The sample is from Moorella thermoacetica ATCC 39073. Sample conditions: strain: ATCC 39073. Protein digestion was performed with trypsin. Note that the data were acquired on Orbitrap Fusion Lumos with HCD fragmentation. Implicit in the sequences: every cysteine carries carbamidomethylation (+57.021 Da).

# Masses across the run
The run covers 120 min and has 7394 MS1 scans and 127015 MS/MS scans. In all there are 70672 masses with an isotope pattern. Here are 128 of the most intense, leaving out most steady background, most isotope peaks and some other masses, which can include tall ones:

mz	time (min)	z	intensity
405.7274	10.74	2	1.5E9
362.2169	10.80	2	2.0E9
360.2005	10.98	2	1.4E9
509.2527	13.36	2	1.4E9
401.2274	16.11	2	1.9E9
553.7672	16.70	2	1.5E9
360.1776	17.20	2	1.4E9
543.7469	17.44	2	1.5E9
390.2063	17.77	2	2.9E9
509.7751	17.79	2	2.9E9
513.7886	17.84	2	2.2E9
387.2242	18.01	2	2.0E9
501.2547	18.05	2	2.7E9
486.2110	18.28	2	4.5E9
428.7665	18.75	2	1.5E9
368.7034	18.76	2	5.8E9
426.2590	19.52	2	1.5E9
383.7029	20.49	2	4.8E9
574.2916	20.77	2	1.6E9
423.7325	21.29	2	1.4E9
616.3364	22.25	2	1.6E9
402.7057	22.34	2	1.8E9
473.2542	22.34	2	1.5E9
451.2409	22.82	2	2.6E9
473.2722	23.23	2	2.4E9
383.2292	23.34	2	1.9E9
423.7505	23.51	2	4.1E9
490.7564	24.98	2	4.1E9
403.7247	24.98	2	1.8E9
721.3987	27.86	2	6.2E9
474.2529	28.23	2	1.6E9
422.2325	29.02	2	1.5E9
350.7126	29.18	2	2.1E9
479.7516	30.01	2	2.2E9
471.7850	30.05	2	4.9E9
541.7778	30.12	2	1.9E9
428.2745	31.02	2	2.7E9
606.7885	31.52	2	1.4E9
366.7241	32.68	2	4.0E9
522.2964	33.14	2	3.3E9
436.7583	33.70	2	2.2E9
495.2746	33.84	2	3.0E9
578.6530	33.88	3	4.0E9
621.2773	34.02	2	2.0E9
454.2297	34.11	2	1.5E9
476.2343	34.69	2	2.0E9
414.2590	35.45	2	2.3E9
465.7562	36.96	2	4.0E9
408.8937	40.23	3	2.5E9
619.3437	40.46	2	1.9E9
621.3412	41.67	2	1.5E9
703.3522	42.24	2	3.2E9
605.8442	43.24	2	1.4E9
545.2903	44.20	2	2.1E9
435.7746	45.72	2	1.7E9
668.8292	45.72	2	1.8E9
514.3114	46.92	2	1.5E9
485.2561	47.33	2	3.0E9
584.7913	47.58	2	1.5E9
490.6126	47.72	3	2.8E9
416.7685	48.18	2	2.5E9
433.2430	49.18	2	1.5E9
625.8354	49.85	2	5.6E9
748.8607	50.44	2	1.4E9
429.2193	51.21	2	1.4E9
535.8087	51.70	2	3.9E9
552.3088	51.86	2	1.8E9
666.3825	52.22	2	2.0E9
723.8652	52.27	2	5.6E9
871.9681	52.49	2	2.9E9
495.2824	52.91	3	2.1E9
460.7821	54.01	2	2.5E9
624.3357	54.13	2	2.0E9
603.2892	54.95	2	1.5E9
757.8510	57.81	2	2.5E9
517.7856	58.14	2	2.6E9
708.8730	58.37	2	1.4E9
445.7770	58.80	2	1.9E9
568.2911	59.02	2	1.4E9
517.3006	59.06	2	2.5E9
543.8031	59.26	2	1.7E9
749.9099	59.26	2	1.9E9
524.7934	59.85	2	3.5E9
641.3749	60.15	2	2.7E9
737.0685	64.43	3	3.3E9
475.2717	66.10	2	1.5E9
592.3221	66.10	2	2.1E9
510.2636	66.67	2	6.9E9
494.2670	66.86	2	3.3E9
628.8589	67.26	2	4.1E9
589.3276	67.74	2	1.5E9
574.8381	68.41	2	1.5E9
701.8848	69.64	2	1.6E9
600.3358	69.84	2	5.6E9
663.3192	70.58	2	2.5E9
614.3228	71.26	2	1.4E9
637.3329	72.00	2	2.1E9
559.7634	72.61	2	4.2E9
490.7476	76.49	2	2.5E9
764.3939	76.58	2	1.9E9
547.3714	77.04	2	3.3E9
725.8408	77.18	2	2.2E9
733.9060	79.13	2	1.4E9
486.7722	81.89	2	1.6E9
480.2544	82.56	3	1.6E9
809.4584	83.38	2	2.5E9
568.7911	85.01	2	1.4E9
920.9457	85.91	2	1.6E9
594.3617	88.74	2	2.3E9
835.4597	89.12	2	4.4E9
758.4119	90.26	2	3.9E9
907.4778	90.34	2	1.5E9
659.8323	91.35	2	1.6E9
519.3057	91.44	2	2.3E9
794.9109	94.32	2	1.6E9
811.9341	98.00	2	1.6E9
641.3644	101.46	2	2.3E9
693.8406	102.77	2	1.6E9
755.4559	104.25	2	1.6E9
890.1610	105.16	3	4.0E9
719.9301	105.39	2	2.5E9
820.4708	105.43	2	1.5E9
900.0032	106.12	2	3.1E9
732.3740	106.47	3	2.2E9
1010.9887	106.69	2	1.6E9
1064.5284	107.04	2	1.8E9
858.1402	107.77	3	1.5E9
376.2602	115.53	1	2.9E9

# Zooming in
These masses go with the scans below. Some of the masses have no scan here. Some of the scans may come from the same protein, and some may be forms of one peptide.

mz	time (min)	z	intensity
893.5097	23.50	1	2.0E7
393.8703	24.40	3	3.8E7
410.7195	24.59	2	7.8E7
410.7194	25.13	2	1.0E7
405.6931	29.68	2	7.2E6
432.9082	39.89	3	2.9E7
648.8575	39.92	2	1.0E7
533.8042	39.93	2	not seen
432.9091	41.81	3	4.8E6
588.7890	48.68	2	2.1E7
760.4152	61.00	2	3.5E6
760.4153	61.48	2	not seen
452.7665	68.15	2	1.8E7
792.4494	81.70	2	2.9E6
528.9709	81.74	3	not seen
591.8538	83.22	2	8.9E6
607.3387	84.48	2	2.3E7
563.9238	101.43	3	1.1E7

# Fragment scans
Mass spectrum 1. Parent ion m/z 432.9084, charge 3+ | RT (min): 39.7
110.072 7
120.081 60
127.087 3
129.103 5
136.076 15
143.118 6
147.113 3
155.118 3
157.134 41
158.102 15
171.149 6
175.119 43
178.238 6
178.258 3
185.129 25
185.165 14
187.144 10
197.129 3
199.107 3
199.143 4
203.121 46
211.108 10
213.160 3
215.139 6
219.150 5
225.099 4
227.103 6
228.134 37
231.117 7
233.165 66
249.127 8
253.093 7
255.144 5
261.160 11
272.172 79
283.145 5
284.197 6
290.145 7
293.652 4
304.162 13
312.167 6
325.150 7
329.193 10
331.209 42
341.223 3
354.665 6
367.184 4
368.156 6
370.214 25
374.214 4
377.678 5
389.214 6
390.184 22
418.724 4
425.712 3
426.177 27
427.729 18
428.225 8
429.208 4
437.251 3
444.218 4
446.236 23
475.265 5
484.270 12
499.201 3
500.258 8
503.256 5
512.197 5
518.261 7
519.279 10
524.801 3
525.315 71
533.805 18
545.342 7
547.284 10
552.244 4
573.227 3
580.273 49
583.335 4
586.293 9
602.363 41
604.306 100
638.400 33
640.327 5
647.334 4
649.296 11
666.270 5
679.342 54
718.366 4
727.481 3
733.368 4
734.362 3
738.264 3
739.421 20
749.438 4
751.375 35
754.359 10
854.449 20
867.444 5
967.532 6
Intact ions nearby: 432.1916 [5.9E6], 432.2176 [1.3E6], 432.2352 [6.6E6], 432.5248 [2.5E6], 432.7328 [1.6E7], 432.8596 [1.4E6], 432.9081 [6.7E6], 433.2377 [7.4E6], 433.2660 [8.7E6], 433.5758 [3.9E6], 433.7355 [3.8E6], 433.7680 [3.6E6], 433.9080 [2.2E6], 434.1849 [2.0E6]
Annotated peaks: [(110.072, "imm H"), (175.119, "y1"), (203.121, "a2"), (231.117, "b2"), (370.214, "y7^2"), (418.724, "y8-H2O^2"), (427.729, "y8^2"), (475.265, "y9-H2O^2"), (484.270, "y9^2"), (524.801, "y10-H2O^2"), (533.805, "y10^2"), (545.342, "y5"), (583.335, "y11^2"), (602.363, "y6"), (734.362, "b7-H2O"), (739.421, "y7"), (854.449, "y8"), (967.532, "y9")]
Peptide candidates: {"MVVIDHGGLVTR": 0.99}
Protein: Peptidase M23B (Moth_2422, Q2RFT5)

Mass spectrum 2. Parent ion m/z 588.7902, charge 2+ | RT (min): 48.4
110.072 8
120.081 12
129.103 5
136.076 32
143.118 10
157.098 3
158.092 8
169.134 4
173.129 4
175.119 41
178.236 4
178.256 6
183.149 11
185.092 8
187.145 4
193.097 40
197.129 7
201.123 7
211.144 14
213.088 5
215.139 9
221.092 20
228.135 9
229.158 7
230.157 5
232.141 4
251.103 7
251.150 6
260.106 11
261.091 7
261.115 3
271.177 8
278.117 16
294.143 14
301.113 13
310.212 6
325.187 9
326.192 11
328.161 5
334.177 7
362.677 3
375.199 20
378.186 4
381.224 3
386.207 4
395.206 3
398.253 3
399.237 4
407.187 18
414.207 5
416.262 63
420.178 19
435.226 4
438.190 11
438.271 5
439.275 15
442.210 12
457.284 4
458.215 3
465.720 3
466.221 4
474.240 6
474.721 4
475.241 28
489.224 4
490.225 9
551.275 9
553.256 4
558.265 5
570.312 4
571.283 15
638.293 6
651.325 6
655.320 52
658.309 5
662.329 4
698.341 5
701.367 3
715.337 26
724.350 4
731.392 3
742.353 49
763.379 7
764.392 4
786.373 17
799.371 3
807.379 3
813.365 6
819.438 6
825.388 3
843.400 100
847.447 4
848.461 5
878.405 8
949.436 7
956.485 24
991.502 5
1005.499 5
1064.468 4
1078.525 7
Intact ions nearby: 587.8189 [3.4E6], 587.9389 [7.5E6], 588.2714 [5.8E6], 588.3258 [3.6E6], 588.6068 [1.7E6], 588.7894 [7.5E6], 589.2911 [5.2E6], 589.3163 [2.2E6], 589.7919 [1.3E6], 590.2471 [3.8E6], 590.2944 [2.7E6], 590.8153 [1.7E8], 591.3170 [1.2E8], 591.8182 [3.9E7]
Annotated peaks: [(136.076, "imm Y"), (158.092, "y1-NH3"), (175.119, "y1"), (193.097, "a2"), (221.092, "b2"), (328.161, "y5^2"), (334.177, "b3"), (362.677, "y6-H2O^2"), (395.206, "y3"), (435.226, "b4"), (551.275, "y9-H2O^2"), (558.265, "y4"), (638.293, "y5-NH3"), (655.320, "y5"), (742.353, "y6"), (825.388, "y7-H2O"), (843.400, "y7"), (956.485, "y8")]
Peptide candidates: {"GYITSPYGYR": 0.99}
Protein: Peptidase M23B (Moth_2422, Q2RFT5)
Probable second peptide in the scan: HYHLFDYAGAPDAER, 3+, precursor 587.94. Ions: y3 375.199, b3 438.190, y4 490.225, b5 698.341, y7 715.337, y8 786.373, b6 813.365, y9 949.436, y10 1064.468

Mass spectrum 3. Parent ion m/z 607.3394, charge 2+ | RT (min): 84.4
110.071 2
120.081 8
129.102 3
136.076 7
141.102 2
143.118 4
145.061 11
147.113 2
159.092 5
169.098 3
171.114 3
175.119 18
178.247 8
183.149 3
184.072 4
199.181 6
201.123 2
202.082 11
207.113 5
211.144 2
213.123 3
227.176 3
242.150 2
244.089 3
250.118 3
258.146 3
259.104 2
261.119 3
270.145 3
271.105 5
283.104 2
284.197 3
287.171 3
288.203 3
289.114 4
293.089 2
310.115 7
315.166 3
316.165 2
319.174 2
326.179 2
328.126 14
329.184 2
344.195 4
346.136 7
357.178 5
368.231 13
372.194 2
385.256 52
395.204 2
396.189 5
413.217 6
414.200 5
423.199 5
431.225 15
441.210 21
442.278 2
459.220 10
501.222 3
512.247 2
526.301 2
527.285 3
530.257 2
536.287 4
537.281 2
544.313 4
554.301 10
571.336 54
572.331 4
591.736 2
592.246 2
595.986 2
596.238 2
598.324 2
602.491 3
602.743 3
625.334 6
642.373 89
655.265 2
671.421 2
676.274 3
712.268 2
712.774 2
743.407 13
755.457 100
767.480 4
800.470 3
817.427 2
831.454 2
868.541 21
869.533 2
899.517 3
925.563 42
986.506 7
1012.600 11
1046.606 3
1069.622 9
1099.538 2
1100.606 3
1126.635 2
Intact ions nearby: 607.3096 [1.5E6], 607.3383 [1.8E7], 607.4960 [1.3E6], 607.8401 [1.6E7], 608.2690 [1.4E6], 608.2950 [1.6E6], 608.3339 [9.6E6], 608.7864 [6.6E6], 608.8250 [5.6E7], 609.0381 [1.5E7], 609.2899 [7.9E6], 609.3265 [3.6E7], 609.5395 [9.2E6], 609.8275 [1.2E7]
Annotated peaks: [(143.118, "internal-GL-CO"), (145.061, "b2"), (159.092, "imm W"), (171.114, "internal-GL"), (175.119, "y1"), (183.149, "internal-PI-CO"), (184.072, "b3-H2O"), (199.181, "internal-LL-CO"), (202.082, "b3"), (211.144, "internal-PI"), (227.176, "internal-LL"), (258.146, "internal-SGL"), (259.104, "internal-GGSG"), (261.119, "a4"), (271.105, "b4-H2O"), (284.197, "internal-GLL"), (288.203, "y2"), (289.114, "b4"), (315.166, "internal-GSGL"), (328.126, "b5-H2O"), (346.136, "b5"), (368.231, "y3-NH3"), (385.256, "y3"), (431.225, "a6"), (441.210, "b6-H2O"), (459.220, "b6"), (526.301, "y10-H2O^2"), (571.336, "y4"), (625.334, "b8-H2O"), (642.373, "y5"), (755.457, "y6"), (868.541, "y7"), (925.563, "y8"), (1012.600, "y9"), (1069.622, "y10"), (1126.635, "y11")]
Peptide candidates: {"SGGSGLLAWPIR": 0.99}
Protein: Peptidase M23B (Moth_2422, Q2RFT5)

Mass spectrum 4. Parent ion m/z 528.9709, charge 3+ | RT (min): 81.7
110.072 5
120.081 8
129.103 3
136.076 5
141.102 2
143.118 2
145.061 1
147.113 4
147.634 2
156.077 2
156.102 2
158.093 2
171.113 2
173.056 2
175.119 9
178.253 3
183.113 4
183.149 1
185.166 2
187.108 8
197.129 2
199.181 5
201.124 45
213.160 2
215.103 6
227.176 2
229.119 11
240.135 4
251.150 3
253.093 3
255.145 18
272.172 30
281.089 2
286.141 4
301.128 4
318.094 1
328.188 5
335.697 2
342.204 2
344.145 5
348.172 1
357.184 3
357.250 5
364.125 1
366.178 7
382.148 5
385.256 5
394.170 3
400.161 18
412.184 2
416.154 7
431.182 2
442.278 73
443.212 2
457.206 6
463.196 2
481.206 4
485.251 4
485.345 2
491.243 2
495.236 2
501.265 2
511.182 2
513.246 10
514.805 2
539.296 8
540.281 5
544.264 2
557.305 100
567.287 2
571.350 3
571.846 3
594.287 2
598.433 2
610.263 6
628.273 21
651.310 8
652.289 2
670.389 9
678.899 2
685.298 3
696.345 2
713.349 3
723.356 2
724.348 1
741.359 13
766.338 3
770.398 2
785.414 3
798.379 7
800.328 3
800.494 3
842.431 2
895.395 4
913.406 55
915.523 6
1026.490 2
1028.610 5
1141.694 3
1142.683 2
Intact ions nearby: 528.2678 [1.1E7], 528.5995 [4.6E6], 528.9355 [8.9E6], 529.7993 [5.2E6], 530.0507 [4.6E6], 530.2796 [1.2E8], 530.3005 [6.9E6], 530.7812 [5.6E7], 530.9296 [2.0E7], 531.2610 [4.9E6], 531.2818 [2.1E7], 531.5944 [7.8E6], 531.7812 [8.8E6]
Annotated peaks: [(129.103, "y1-H2O"), (147.113, "y1"), (201.124, "a2"), (229.119, "b2"), (344.145, "b3"), (357.250, "y3"), (443.212, "b4"), (485.345, "y4"), (514.805, "y9^2"), (571.350, "y10^2"), (571.846, "y10^2 iso1"), (598.433, "y5"), (800.494, "y7"), (915.523, "y8"), (1028.610, "y9"), (1141.694, "y10")]
Peptide candidates: {"DIDVLLDSDIKPIK at M+1": 0.90}
Protein: YgiT-type zinc finger domain-containing protein (Moth_1570, Q2RI62)

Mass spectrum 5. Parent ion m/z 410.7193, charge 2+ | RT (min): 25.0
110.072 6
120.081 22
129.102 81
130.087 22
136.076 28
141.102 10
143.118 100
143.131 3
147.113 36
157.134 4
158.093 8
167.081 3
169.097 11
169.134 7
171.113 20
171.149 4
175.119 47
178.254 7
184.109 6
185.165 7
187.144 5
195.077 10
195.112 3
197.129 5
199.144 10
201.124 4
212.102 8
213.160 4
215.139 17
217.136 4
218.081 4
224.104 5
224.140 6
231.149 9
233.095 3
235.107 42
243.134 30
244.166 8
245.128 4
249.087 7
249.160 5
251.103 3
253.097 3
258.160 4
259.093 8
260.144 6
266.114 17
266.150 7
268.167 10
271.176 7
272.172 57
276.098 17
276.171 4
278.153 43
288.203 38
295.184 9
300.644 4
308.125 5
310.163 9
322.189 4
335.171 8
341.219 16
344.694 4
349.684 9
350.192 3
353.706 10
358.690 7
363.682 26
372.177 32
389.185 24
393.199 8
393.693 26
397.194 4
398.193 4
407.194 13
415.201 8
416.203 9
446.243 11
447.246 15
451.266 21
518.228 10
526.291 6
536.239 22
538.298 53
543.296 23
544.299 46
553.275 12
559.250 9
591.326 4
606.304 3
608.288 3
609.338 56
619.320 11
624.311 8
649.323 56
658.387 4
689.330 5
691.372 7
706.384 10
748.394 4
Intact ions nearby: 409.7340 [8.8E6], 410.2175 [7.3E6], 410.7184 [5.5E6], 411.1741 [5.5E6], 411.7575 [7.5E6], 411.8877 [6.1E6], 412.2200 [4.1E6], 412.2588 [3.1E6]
Annotated peaks: [(136.076, "imm Y"), (158.093, "y1-NH3"), (175.119, "y1"), (184.109, "a2"), (195.077, "b2-NH3"), (212.102, "b2"), (266.114, "b3-NH3"), (271.176, "y2-NH3"), (288.203, "y2"), (344.694, "y6-H2O^2"), (451.266, "y3"), (538.298, "y4"), (591.326, "y5-H2O"), (609.338, "y5"), (706.384, "y6")]
Peptide candidates: {"NPASYLR": 0.98}
Protein: Peptidase M23B (Moth_2422, Q2RFT5)
Probable second peptide in the scan: AVLEEMK, 2+, precursor 410.22. Ions: y1 147.113, b2 171.113, y2 278.153, y3 407.194, y4 536.239, y5 649.323, y6 748.394

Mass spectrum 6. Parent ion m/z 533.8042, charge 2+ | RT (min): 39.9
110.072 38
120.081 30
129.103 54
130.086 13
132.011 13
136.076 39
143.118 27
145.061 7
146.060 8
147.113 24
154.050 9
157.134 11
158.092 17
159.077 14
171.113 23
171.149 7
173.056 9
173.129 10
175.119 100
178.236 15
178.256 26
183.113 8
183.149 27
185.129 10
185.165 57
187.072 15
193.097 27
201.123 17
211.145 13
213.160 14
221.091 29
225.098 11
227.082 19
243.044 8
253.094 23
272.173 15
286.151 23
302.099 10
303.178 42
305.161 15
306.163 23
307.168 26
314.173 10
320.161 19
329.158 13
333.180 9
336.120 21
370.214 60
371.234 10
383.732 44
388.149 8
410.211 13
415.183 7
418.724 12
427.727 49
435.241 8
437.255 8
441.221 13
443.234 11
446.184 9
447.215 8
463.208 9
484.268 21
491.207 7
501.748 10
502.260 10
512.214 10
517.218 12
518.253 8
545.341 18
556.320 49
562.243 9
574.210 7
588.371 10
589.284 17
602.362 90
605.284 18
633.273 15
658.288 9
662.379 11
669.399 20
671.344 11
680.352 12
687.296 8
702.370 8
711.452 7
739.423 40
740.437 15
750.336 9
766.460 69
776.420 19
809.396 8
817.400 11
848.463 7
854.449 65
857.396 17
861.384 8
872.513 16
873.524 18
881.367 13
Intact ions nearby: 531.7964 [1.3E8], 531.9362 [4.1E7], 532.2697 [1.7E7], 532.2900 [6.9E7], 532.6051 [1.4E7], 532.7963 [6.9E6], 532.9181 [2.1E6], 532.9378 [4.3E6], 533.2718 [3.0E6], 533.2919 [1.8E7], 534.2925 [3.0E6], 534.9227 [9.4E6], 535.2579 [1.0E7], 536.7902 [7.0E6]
Compared with scan 1, this peptide measures about 230.11 Da lighter. The peaks in common include scan 1's y1, y5, y6, y7, y7^2, y8, y8^2 and y9^2.
Annotated peaks: [(110.072, "imm H"), (158.092, "y1-NH3"), (175.119, "y1"), (185.165, "a2"), (213.160, "b2"), (370.214, "y7^2"), (418.724, "y8-H2O^2"), (427.727, "y8^2"), (484.268, "y9^2"), (545.341, "y5"), (602.362, "y6"), (739.423, "y7"), (854.449, "y8")]
Peptide candidates: {"VIDHGGLVTR": 0.99}
Protein: Peptidase M23B (Moth_2422, Q2RFT5)

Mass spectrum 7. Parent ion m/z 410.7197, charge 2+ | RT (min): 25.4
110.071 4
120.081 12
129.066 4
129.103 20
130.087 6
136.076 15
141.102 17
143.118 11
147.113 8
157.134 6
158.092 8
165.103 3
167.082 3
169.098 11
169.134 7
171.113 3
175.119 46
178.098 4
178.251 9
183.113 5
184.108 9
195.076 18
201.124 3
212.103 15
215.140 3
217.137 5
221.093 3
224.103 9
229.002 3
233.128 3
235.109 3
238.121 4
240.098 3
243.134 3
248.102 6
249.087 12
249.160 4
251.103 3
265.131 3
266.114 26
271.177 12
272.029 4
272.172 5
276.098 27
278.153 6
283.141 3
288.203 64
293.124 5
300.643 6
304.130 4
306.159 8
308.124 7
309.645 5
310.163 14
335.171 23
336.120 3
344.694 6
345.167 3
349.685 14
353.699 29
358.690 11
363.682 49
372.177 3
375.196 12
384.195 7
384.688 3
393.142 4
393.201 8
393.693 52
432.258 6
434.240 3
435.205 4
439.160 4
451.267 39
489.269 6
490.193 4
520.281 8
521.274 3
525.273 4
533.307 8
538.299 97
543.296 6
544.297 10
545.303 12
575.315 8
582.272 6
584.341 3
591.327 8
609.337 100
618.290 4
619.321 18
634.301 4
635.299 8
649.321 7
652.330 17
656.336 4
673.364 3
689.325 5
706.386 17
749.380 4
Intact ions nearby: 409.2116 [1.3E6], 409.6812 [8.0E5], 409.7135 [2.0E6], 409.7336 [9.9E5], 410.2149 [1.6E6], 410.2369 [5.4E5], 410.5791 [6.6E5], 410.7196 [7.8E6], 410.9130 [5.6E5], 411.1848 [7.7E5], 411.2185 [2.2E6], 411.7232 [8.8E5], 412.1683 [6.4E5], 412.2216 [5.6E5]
The same precursor as scan 5 and at about the same time. The peaks in common include that scan's b2, y1, y2, y3, y4, y5 and y6.
Annotated peaks: [(136.076, "imm Y"), (141.102, "internal-PA-CO"), (158.092, "y1-NH3"), (169.098, "internal-PA"), (175.119, "y1"), (184.108, "a2"), (195.076, "b2-NH3"), (212.103, "b2"), (251.103, "internal-SY"), (265.131, "b3-H2O"), (266.114, "b3-NH3"), (271.177, "y2-NH3"), (283.141, "b3"), (288.203, "y2"), (344.694, "y6-H2O^2"), (353.699, "y6^2"), (434.240, "y3-NH3"), (451.267, "y3"), (521.274, "y4-NH3"), (538.299, "y4"), (591.327, "y5-H2O"), (609.337, "y5"), (706.386, "y6")]
Peptide candidates: {"NPASYLR": 0.99}
Protein: Peptidase M23B (Moth_2422, Q2RFT5)

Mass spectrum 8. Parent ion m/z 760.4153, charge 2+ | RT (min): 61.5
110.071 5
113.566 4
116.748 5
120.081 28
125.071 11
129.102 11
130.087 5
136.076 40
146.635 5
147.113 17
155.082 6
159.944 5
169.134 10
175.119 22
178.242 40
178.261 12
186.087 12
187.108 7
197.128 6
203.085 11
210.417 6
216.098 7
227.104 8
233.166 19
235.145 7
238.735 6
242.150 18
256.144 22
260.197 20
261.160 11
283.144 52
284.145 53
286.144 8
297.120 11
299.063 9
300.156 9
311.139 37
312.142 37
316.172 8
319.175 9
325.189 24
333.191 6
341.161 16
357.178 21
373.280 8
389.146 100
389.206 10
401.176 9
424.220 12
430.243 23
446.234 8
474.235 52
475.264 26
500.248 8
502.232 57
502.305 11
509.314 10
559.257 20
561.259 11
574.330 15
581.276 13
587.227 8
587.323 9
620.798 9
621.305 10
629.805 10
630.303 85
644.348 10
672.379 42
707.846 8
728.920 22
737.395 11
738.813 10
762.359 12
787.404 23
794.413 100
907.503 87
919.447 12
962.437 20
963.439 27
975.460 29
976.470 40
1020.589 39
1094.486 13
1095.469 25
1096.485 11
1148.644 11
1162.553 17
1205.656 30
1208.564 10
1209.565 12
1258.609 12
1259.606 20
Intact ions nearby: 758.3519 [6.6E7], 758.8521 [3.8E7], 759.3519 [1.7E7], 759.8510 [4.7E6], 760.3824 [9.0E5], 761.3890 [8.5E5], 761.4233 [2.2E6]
Annotated peaks: [(136.076, "imm Y"), (175.119, "y1"), (187.108, "b2"), (319.175, "y3"), (401.176, "internal-SQGQ"), (475.264, "y5"), (500.248, "b5"), (574.330, "y6"), (737.395, "y7"), (794.413, "y8"), (907.503, "y9"), (1020.589, "y10"), (1148.644, "y11"), (1205.656, "y12")]
Peptide candidates: {"VSQGQIIGYVGVSGR": 0.99}
Protein: Peptidase M23B (Moth_2422, Q2RFT5)

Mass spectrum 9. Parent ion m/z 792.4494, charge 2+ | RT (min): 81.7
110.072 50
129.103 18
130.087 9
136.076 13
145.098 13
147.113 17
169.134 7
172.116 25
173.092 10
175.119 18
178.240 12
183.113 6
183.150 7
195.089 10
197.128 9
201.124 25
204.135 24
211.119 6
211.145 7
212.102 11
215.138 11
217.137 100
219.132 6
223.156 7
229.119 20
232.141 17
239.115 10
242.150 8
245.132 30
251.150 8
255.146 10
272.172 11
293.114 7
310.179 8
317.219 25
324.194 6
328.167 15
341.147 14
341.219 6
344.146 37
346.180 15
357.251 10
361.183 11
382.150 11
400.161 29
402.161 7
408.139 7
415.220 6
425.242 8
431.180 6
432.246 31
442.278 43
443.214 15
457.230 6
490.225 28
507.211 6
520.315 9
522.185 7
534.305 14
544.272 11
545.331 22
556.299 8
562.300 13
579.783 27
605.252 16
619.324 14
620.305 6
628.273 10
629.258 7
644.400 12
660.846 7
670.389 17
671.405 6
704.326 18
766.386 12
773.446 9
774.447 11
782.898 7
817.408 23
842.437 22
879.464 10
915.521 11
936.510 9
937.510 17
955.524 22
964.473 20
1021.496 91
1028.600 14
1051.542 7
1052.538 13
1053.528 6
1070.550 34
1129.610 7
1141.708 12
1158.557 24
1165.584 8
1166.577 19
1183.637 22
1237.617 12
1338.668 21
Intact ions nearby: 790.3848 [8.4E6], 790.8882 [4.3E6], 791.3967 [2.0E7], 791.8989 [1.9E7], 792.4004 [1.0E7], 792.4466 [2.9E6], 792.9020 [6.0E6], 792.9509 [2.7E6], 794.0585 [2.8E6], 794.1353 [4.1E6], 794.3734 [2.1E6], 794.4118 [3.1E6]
Annotated peaks: [(129.103, "y1-H2O"), (130.087, "y1-NH3"), (147.113, "y1"), (201.124, "a2"), (229.119, "b2"), (344.146, "b3"), (357.251, "y3"), (415.220, "a4"), (443.214, "b4"), (556.299, "b5"), (915.521, "y8"), (1028.600, "y9")]
Peptide candidates: {"DIDVLLDSDIKPIK": 0.90}
Protein: YgiT-type zinc finger domain-containing protein (Moth_1570, Q2RI62)

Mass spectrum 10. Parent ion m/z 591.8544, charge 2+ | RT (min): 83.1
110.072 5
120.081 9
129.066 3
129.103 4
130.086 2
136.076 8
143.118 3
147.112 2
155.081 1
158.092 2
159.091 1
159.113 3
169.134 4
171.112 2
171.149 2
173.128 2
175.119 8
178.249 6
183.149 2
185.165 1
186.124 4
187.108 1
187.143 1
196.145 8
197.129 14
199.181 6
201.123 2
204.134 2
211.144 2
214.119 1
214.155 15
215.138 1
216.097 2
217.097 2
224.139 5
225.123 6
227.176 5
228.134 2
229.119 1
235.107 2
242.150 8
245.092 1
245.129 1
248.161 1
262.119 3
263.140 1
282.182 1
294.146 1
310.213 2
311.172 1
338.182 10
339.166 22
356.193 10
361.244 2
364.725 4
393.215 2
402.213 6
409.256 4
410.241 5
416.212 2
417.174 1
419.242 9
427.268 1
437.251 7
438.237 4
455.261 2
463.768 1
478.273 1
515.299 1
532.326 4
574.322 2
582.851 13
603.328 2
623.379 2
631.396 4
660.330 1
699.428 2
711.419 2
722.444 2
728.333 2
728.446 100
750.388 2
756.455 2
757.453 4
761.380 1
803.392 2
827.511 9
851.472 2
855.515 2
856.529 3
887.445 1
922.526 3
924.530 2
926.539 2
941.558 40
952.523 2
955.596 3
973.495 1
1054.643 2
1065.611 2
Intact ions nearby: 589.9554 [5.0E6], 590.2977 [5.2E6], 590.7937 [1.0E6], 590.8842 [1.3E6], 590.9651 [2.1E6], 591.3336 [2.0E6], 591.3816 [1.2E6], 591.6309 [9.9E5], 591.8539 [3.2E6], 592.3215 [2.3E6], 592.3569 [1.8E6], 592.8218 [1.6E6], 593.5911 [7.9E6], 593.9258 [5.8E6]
Annotated peaks: [(120.081, "imm F"), (158.092, "y1-NH3"), (169.134, "internal-VP-CO"), (175.119, "y1"), (183.149, "internal-LP-CO"), (186.124, "internal-NV-CO"), (197.129, "internal-VP"), (211.144, "internal-LP"), (214.119, "internal-NV"), (214.155, "a2"), (224.139, "b2-H2O"), (225.123, "b2-NH3"), (228.134, "internal-IN"), (242.150, "b2"), (245.129, "internal-PF"), (310.213, "internal-PVL"), (311.172, "internal-NVP"), (338.182, "b3-H2O"), (339.166, "b3-NH3"), (356.193, "b3"), (364.725, "y6^2"), (402.213, "y3-NH3"), (410.241, "internal-NVPV"), (419.242, "y3"), (427.268, "a4"), (437.251, "b4-H2O"), (438.237, "b4-NH3"), (455.261, "b4"), (515.299, "y4-NH3"), (532.326, "y4"), (582.851, "precursor-H2O^2"), (631.396, "y5"), (711.419, "y6-NH3"), (728.446, "y6"), (827.511, "y7"), (924.530, "y8-NH3"), (941.558, "y8"), (1054.643, "y9")]
Peptide candidates: {"QINVPVLPFR": 0.99}
Protein: YgiT-type zinc finger domain-containing protein (Moth_1570, Q2RI62)
Probable second peptide in the scan: FNAEVYVLTK, 2+, precursor 592.32. Ions: y1 147.112, y2 248.161, b2 262.119, y3 361.244, y5 623.379, y6 722.444, y8 922.526

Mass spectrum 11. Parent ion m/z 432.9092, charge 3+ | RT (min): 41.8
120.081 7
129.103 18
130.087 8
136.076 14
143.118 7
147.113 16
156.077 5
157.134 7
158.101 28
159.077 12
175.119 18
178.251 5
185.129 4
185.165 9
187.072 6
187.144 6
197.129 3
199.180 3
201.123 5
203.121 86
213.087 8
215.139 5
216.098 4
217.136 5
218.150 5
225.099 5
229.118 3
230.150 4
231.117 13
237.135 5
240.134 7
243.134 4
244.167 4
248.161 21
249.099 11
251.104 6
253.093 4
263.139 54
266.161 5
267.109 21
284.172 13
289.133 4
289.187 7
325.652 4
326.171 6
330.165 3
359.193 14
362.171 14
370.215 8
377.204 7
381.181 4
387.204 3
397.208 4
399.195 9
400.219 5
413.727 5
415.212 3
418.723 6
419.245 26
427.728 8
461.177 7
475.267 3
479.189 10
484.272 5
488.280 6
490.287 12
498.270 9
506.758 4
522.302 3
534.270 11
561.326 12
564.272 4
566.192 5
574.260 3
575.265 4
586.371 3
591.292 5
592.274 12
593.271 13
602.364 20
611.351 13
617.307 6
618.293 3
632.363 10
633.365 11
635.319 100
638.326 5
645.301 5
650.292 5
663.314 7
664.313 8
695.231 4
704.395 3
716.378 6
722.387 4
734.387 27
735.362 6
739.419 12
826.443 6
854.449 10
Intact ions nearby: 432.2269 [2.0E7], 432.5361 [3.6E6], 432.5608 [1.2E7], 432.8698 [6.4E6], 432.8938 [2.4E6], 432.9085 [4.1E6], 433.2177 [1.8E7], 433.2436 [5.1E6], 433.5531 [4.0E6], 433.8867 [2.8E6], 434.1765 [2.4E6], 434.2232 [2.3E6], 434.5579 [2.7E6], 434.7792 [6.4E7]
Same precursor as scan 1, but 2 min later. Shared peaks include scan 1's b2, y1, y6, y7, y7^2, y8, y8^2 and y9^2.
Annotated peaks: [(175.119, "y1"), (203.121, "a2"), (231.117, "b2"), (370.215, "y7^2"), (418.723, "y8-H2O^2"), (427.728, "y8^2"), (475.267, "y9-H2O^2"), (484.272, "y9^2"), (602.364, "y6"), (739.419, "y7"), (854.449, "y8")]
Peptide candidates: {"MVVIDHGGLVTR": 0.98}
Protein: Peptidase M23B (Moth_2422, Q2RFT5)
Probable second peptide in the scan: EHPDLAAALETK, 3+, precursor 432.23. Ions: y1 147.113, y2 248.161, b2 267.109, y3 377.204, b4 479.189, y4 490.287, y5 561.326, b5 592.274, y6 632.363, b6 663.314

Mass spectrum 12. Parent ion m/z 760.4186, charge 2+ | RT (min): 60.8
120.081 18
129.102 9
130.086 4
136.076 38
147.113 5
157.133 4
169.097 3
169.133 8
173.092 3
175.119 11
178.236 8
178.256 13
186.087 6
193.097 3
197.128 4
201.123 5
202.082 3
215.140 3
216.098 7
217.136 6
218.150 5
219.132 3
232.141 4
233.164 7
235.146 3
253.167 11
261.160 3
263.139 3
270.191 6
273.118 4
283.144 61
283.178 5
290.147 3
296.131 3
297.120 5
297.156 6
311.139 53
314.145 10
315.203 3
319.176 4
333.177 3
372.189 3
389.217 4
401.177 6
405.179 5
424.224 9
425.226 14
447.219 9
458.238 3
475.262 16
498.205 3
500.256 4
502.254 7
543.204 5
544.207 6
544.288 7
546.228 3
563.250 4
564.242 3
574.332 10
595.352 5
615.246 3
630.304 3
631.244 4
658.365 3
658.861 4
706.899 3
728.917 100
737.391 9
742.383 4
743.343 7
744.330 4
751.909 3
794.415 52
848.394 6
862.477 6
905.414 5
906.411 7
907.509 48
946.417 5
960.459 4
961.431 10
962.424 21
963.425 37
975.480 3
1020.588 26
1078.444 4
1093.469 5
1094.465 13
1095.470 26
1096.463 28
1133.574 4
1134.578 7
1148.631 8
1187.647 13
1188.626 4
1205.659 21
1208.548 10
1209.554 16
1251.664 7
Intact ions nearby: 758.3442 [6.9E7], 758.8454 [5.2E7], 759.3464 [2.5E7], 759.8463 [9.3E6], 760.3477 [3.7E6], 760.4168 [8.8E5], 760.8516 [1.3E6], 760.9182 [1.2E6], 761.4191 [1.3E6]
Same precursor as scan 8. Shared peaks include that scan's y5, y6, y7, y8, y9, y10, y11 and y12.
Annotated peaks: [(136.076, "imm Y"), (169.097, "b2-H2O"), (175.119, "y1"), (232.141, "y2"), (273.118, "internal-SQG"), (297.156, "b3-H2O"), (314.145, "internal-QGQ"), (319.176, "y3"), (372.189, "b4"), (401.177, "internal-SQGQ"), (458.238, "y5-NH3"), (475.262, "y5"), (500.256, "b5"), (574.332, "y6"), (658.365, "y13-H2O^2"), (658.861, "y13-NH3^2"), (737.391, "y7"), (751.909, "precursor-NH3^2"), (794.415, "y8"), (907.509, "y9"), (1020.588, "y10"), (1148.631, "y11"), (1187.647, "y12-H2O"), (1188.626, "y12-NH3"), (1205.659, "y12")]
Peptide candidates: {"VSQGQIIGYVGVSGR": 0.99}
Protein: Peptidase M23B (Moth_2422, Q2RFT5)

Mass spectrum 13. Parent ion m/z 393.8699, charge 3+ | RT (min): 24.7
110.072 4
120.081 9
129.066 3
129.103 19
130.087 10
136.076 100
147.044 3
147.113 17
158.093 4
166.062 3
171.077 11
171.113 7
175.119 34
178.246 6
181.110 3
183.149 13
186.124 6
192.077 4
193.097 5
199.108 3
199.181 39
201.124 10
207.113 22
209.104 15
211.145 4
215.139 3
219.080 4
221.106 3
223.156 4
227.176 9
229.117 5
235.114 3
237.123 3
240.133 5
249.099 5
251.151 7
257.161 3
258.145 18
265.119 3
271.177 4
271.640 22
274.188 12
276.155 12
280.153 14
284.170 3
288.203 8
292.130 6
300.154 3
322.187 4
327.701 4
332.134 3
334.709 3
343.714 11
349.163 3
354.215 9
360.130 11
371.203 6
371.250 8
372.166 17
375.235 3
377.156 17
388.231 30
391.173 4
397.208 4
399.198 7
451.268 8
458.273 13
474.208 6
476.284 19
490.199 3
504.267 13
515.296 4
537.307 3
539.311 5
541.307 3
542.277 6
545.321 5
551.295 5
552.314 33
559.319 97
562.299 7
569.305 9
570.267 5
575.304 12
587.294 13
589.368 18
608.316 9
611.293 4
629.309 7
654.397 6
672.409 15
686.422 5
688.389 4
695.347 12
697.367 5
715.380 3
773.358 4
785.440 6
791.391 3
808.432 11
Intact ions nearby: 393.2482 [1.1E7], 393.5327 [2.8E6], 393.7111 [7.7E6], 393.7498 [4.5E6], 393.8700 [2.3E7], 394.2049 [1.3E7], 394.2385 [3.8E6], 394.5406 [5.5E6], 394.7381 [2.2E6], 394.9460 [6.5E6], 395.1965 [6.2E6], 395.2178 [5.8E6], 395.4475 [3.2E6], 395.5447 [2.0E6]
Annotated peaks: [(110.072, "imm H"), (136.076, "imm Y"), (158.093, "y1-NH3"), (175.119, "y1"), (207.113, "a2"), (240.133, "internal-LSG-H2O"), (257.161, "y2-NH3"), (258.145, "internal-LSG"), (274.188, "y2"), (322.187, "internal-AHL"), (371.203, "y3-NH3"), (372.166, "b3"), (388.231, "y3"), (551.295, "y4"), (608.316, "y5"), (611.293, "b6-H2O"), (629.309, "b6"), (695.347, "y6"), (808.432, "y7")]
Peptide candidates: {"YAHLSGYNVR": 0.99}
Protein: Peptidase M23B (Moth_2422, Q2RFT5)

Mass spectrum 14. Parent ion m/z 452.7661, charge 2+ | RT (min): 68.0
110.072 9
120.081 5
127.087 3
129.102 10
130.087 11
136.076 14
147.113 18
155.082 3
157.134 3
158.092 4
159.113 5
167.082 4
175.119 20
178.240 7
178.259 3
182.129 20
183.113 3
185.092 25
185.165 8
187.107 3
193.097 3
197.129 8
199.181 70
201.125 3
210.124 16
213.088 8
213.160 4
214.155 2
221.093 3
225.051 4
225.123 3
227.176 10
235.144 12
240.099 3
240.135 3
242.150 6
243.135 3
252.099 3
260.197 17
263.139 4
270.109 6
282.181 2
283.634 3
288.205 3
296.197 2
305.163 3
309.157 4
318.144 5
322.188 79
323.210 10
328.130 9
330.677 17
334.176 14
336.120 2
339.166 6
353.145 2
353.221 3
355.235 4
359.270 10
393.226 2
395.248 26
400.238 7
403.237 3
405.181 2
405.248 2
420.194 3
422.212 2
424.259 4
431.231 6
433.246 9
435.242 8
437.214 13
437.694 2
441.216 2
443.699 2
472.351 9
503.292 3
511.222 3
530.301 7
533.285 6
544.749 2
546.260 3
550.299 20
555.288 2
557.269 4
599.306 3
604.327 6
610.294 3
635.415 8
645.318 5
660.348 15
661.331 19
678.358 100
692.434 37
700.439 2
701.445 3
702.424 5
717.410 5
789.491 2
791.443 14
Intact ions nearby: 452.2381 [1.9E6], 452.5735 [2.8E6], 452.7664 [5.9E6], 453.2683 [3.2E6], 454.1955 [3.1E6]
Annotated peaks: [(120.081, "imm F"), (158.092, "y1-NH3"), (175.119, "y1"), (199.181, "a2"), (214.155, "internal-IQ-CO"), (227.176, "b2"), (242.150, "internal-IQ"), (305.163, "y2-NH3"), (322.188, "y2"), (330.677, "y5-H2O^2"), (355.235, "b3"), (437.214, "y3"), (550.299, "y4"), (660.348, "y5-H2O"), (661.331, "y5-NH3"), (678.358, "y5"), (791.443, "y6")]
Peptide candidates: {"LIQLDFR": 0.99}
Protein: YgiT-type zinc finger domain-containing protein (Moth_1570, Q2RI62)

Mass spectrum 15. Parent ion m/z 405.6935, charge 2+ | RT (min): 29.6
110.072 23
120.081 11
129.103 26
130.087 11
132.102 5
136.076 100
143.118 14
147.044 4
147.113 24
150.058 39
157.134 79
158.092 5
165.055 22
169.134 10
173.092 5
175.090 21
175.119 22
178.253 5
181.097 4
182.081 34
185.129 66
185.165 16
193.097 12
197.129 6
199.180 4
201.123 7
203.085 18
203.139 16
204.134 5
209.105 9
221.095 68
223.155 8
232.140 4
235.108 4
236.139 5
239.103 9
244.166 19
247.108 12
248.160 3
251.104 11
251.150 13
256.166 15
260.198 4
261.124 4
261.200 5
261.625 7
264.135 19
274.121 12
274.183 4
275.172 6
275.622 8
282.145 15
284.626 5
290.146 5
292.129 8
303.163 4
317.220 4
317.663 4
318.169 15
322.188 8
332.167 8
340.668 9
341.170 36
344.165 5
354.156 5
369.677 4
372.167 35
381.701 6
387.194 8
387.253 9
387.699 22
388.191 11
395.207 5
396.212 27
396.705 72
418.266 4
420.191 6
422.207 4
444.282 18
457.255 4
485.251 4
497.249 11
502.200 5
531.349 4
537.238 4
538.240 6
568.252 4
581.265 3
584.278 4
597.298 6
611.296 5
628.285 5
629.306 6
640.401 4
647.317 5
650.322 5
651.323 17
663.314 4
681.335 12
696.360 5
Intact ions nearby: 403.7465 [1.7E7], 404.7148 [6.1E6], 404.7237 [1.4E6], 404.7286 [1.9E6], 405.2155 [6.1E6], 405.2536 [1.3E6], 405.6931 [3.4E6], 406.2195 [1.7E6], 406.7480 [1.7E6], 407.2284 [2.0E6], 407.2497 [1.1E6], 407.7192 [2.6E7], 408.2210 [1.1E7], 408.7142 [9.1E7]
Relative to scan 13, the neutral mass is about 369.22 Da lighter. Shared peaks include that scan's b3 and b6. Shifted by that mass: that scan's y4 to 182.081 (y1 here), y5 to 239.103 (y2 here).
Annotated peaks: [(110.072, "imm H"), (136.076, "imm Y"), (182.081, "y1"), (235.108, "b2"), (239.103, "y2"), (354.156, "b3-H2O"), (372.167, "b3"), (457.255, "a4"), (485.251, "b4"), (611.296, "b6-H2O"), (629.306, "b6"), (647.317, "y6")]
Peptide candidates: {"YAHLSGY": 0.75, "something else": 0.25}
Protein: Peptidase M23B (Moth_2422, Q2RFT5), if the peptide is right

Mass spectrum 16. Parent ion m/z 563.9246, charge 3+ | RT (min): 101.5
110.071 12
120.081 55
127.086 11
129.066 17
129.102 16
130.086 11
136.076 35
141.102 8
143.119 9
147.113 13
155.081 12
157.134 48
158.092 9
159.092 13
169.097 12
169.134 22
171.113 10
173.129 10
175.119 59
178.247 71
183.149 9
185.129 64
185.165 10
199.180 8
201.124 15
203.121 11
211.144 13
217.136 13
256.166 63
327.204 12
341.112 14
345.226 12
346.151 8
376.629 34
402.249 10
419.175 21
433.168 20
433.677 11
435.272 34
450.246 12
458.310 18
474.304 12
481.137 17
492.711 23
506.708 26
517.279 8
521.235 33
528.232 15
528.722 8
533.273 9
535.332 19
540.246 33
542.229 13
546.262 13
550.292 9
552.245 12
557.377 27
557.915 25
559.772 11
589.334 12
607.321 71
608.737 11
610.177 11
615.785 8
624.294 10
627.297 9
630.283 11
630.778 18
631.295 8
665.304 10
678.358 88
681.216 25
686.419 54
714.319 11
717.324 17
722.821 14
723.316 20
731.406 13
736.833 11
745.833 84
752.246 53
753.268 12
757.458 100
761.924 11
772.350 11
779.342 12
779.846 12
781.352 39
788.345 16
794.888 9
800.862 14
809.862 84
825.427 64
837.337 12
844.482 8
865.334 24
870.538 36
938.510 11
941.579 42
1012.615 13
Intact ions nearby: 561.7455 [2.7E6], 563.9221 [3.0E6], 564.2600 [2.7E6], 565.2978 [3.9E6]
Annotated peaks: none
Peptide candidates: not identified

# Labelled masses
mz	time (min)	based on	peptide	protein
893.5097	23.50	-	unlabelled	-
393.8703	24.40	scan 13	YAHLSGYNVR	Peptidase M23B (Q2RFT5)
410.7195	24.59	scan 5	NPASYLR	Peptidase M23B (Q2RFT5)
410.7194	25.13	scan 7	NPASYLR	Peptidase M23B (Q2RFT5)
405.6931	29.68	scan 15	YAHLSGY (uncertain)	Peptidase M23B (Q2RFT5), if the peptide is right
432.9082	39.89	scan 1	MVVIDHGGLVTR	Peptidase M23B (Q2RFT5)
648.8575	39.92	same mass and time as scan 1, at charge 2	MVVIDHGGLVTR	Peptidase M23B (Q2RFT5)
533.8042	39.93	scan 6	VIDHGGLVTR	Peptidase M23B (Q2RFT5)
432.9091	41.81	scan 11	MVVIDHGGLVTR	Peptidase M23B (Q2RFT5)
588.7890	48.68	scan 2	GYITSPYGYR	Peptidase M23B (Q2RFT5)
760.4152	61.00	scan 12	VSQGQIIGYVGVSGR	Peptidase M23B (Q2RFT5)
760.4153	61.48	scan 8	VSQGQIIGYVGVSGR	Peptidase M23B (Q2RFT5)
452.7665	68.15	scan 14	LIQLDFR	YgiT-type zinc finger domain-containing protein (Q2RI62)
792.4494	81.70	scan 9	DIDVLLDSDIKPIK	YgiT-type zinc finger domain-containing protein (Q2RI62)
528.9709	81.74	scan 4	DIDVLLDSDIKPIK at M+1	YgiT-type zinc finger domain-containing protein (Q2RI62)
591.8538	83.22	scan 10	QINVPVLPFR	YgiT-type zinc finger domain-containing protein (Q2RI62)
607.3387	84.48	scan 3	SGGSGLLAWPIR	Peptidase M23B (Q2RFT5)
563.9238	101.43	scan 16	unlabelled	-

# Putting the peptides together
- Scans 1, 2, 3, 5, 6, 7, 8, 11, 12 and 13: 7 peptides of Peptidase M23B (Moth_2422, Q2RFT5). These scans cover residues 352-373, 411-432, 437-451 and 469-475 of its 475 residues. Scan 15 may belong here too.
- Scans 4, 9, 10 and 14: 3 peptides of YgiT-type zinc finger domain-containing protein (Moth_1570, Q2RI62). These scans cover residues 19-25 and 56-79 of its 84 residues.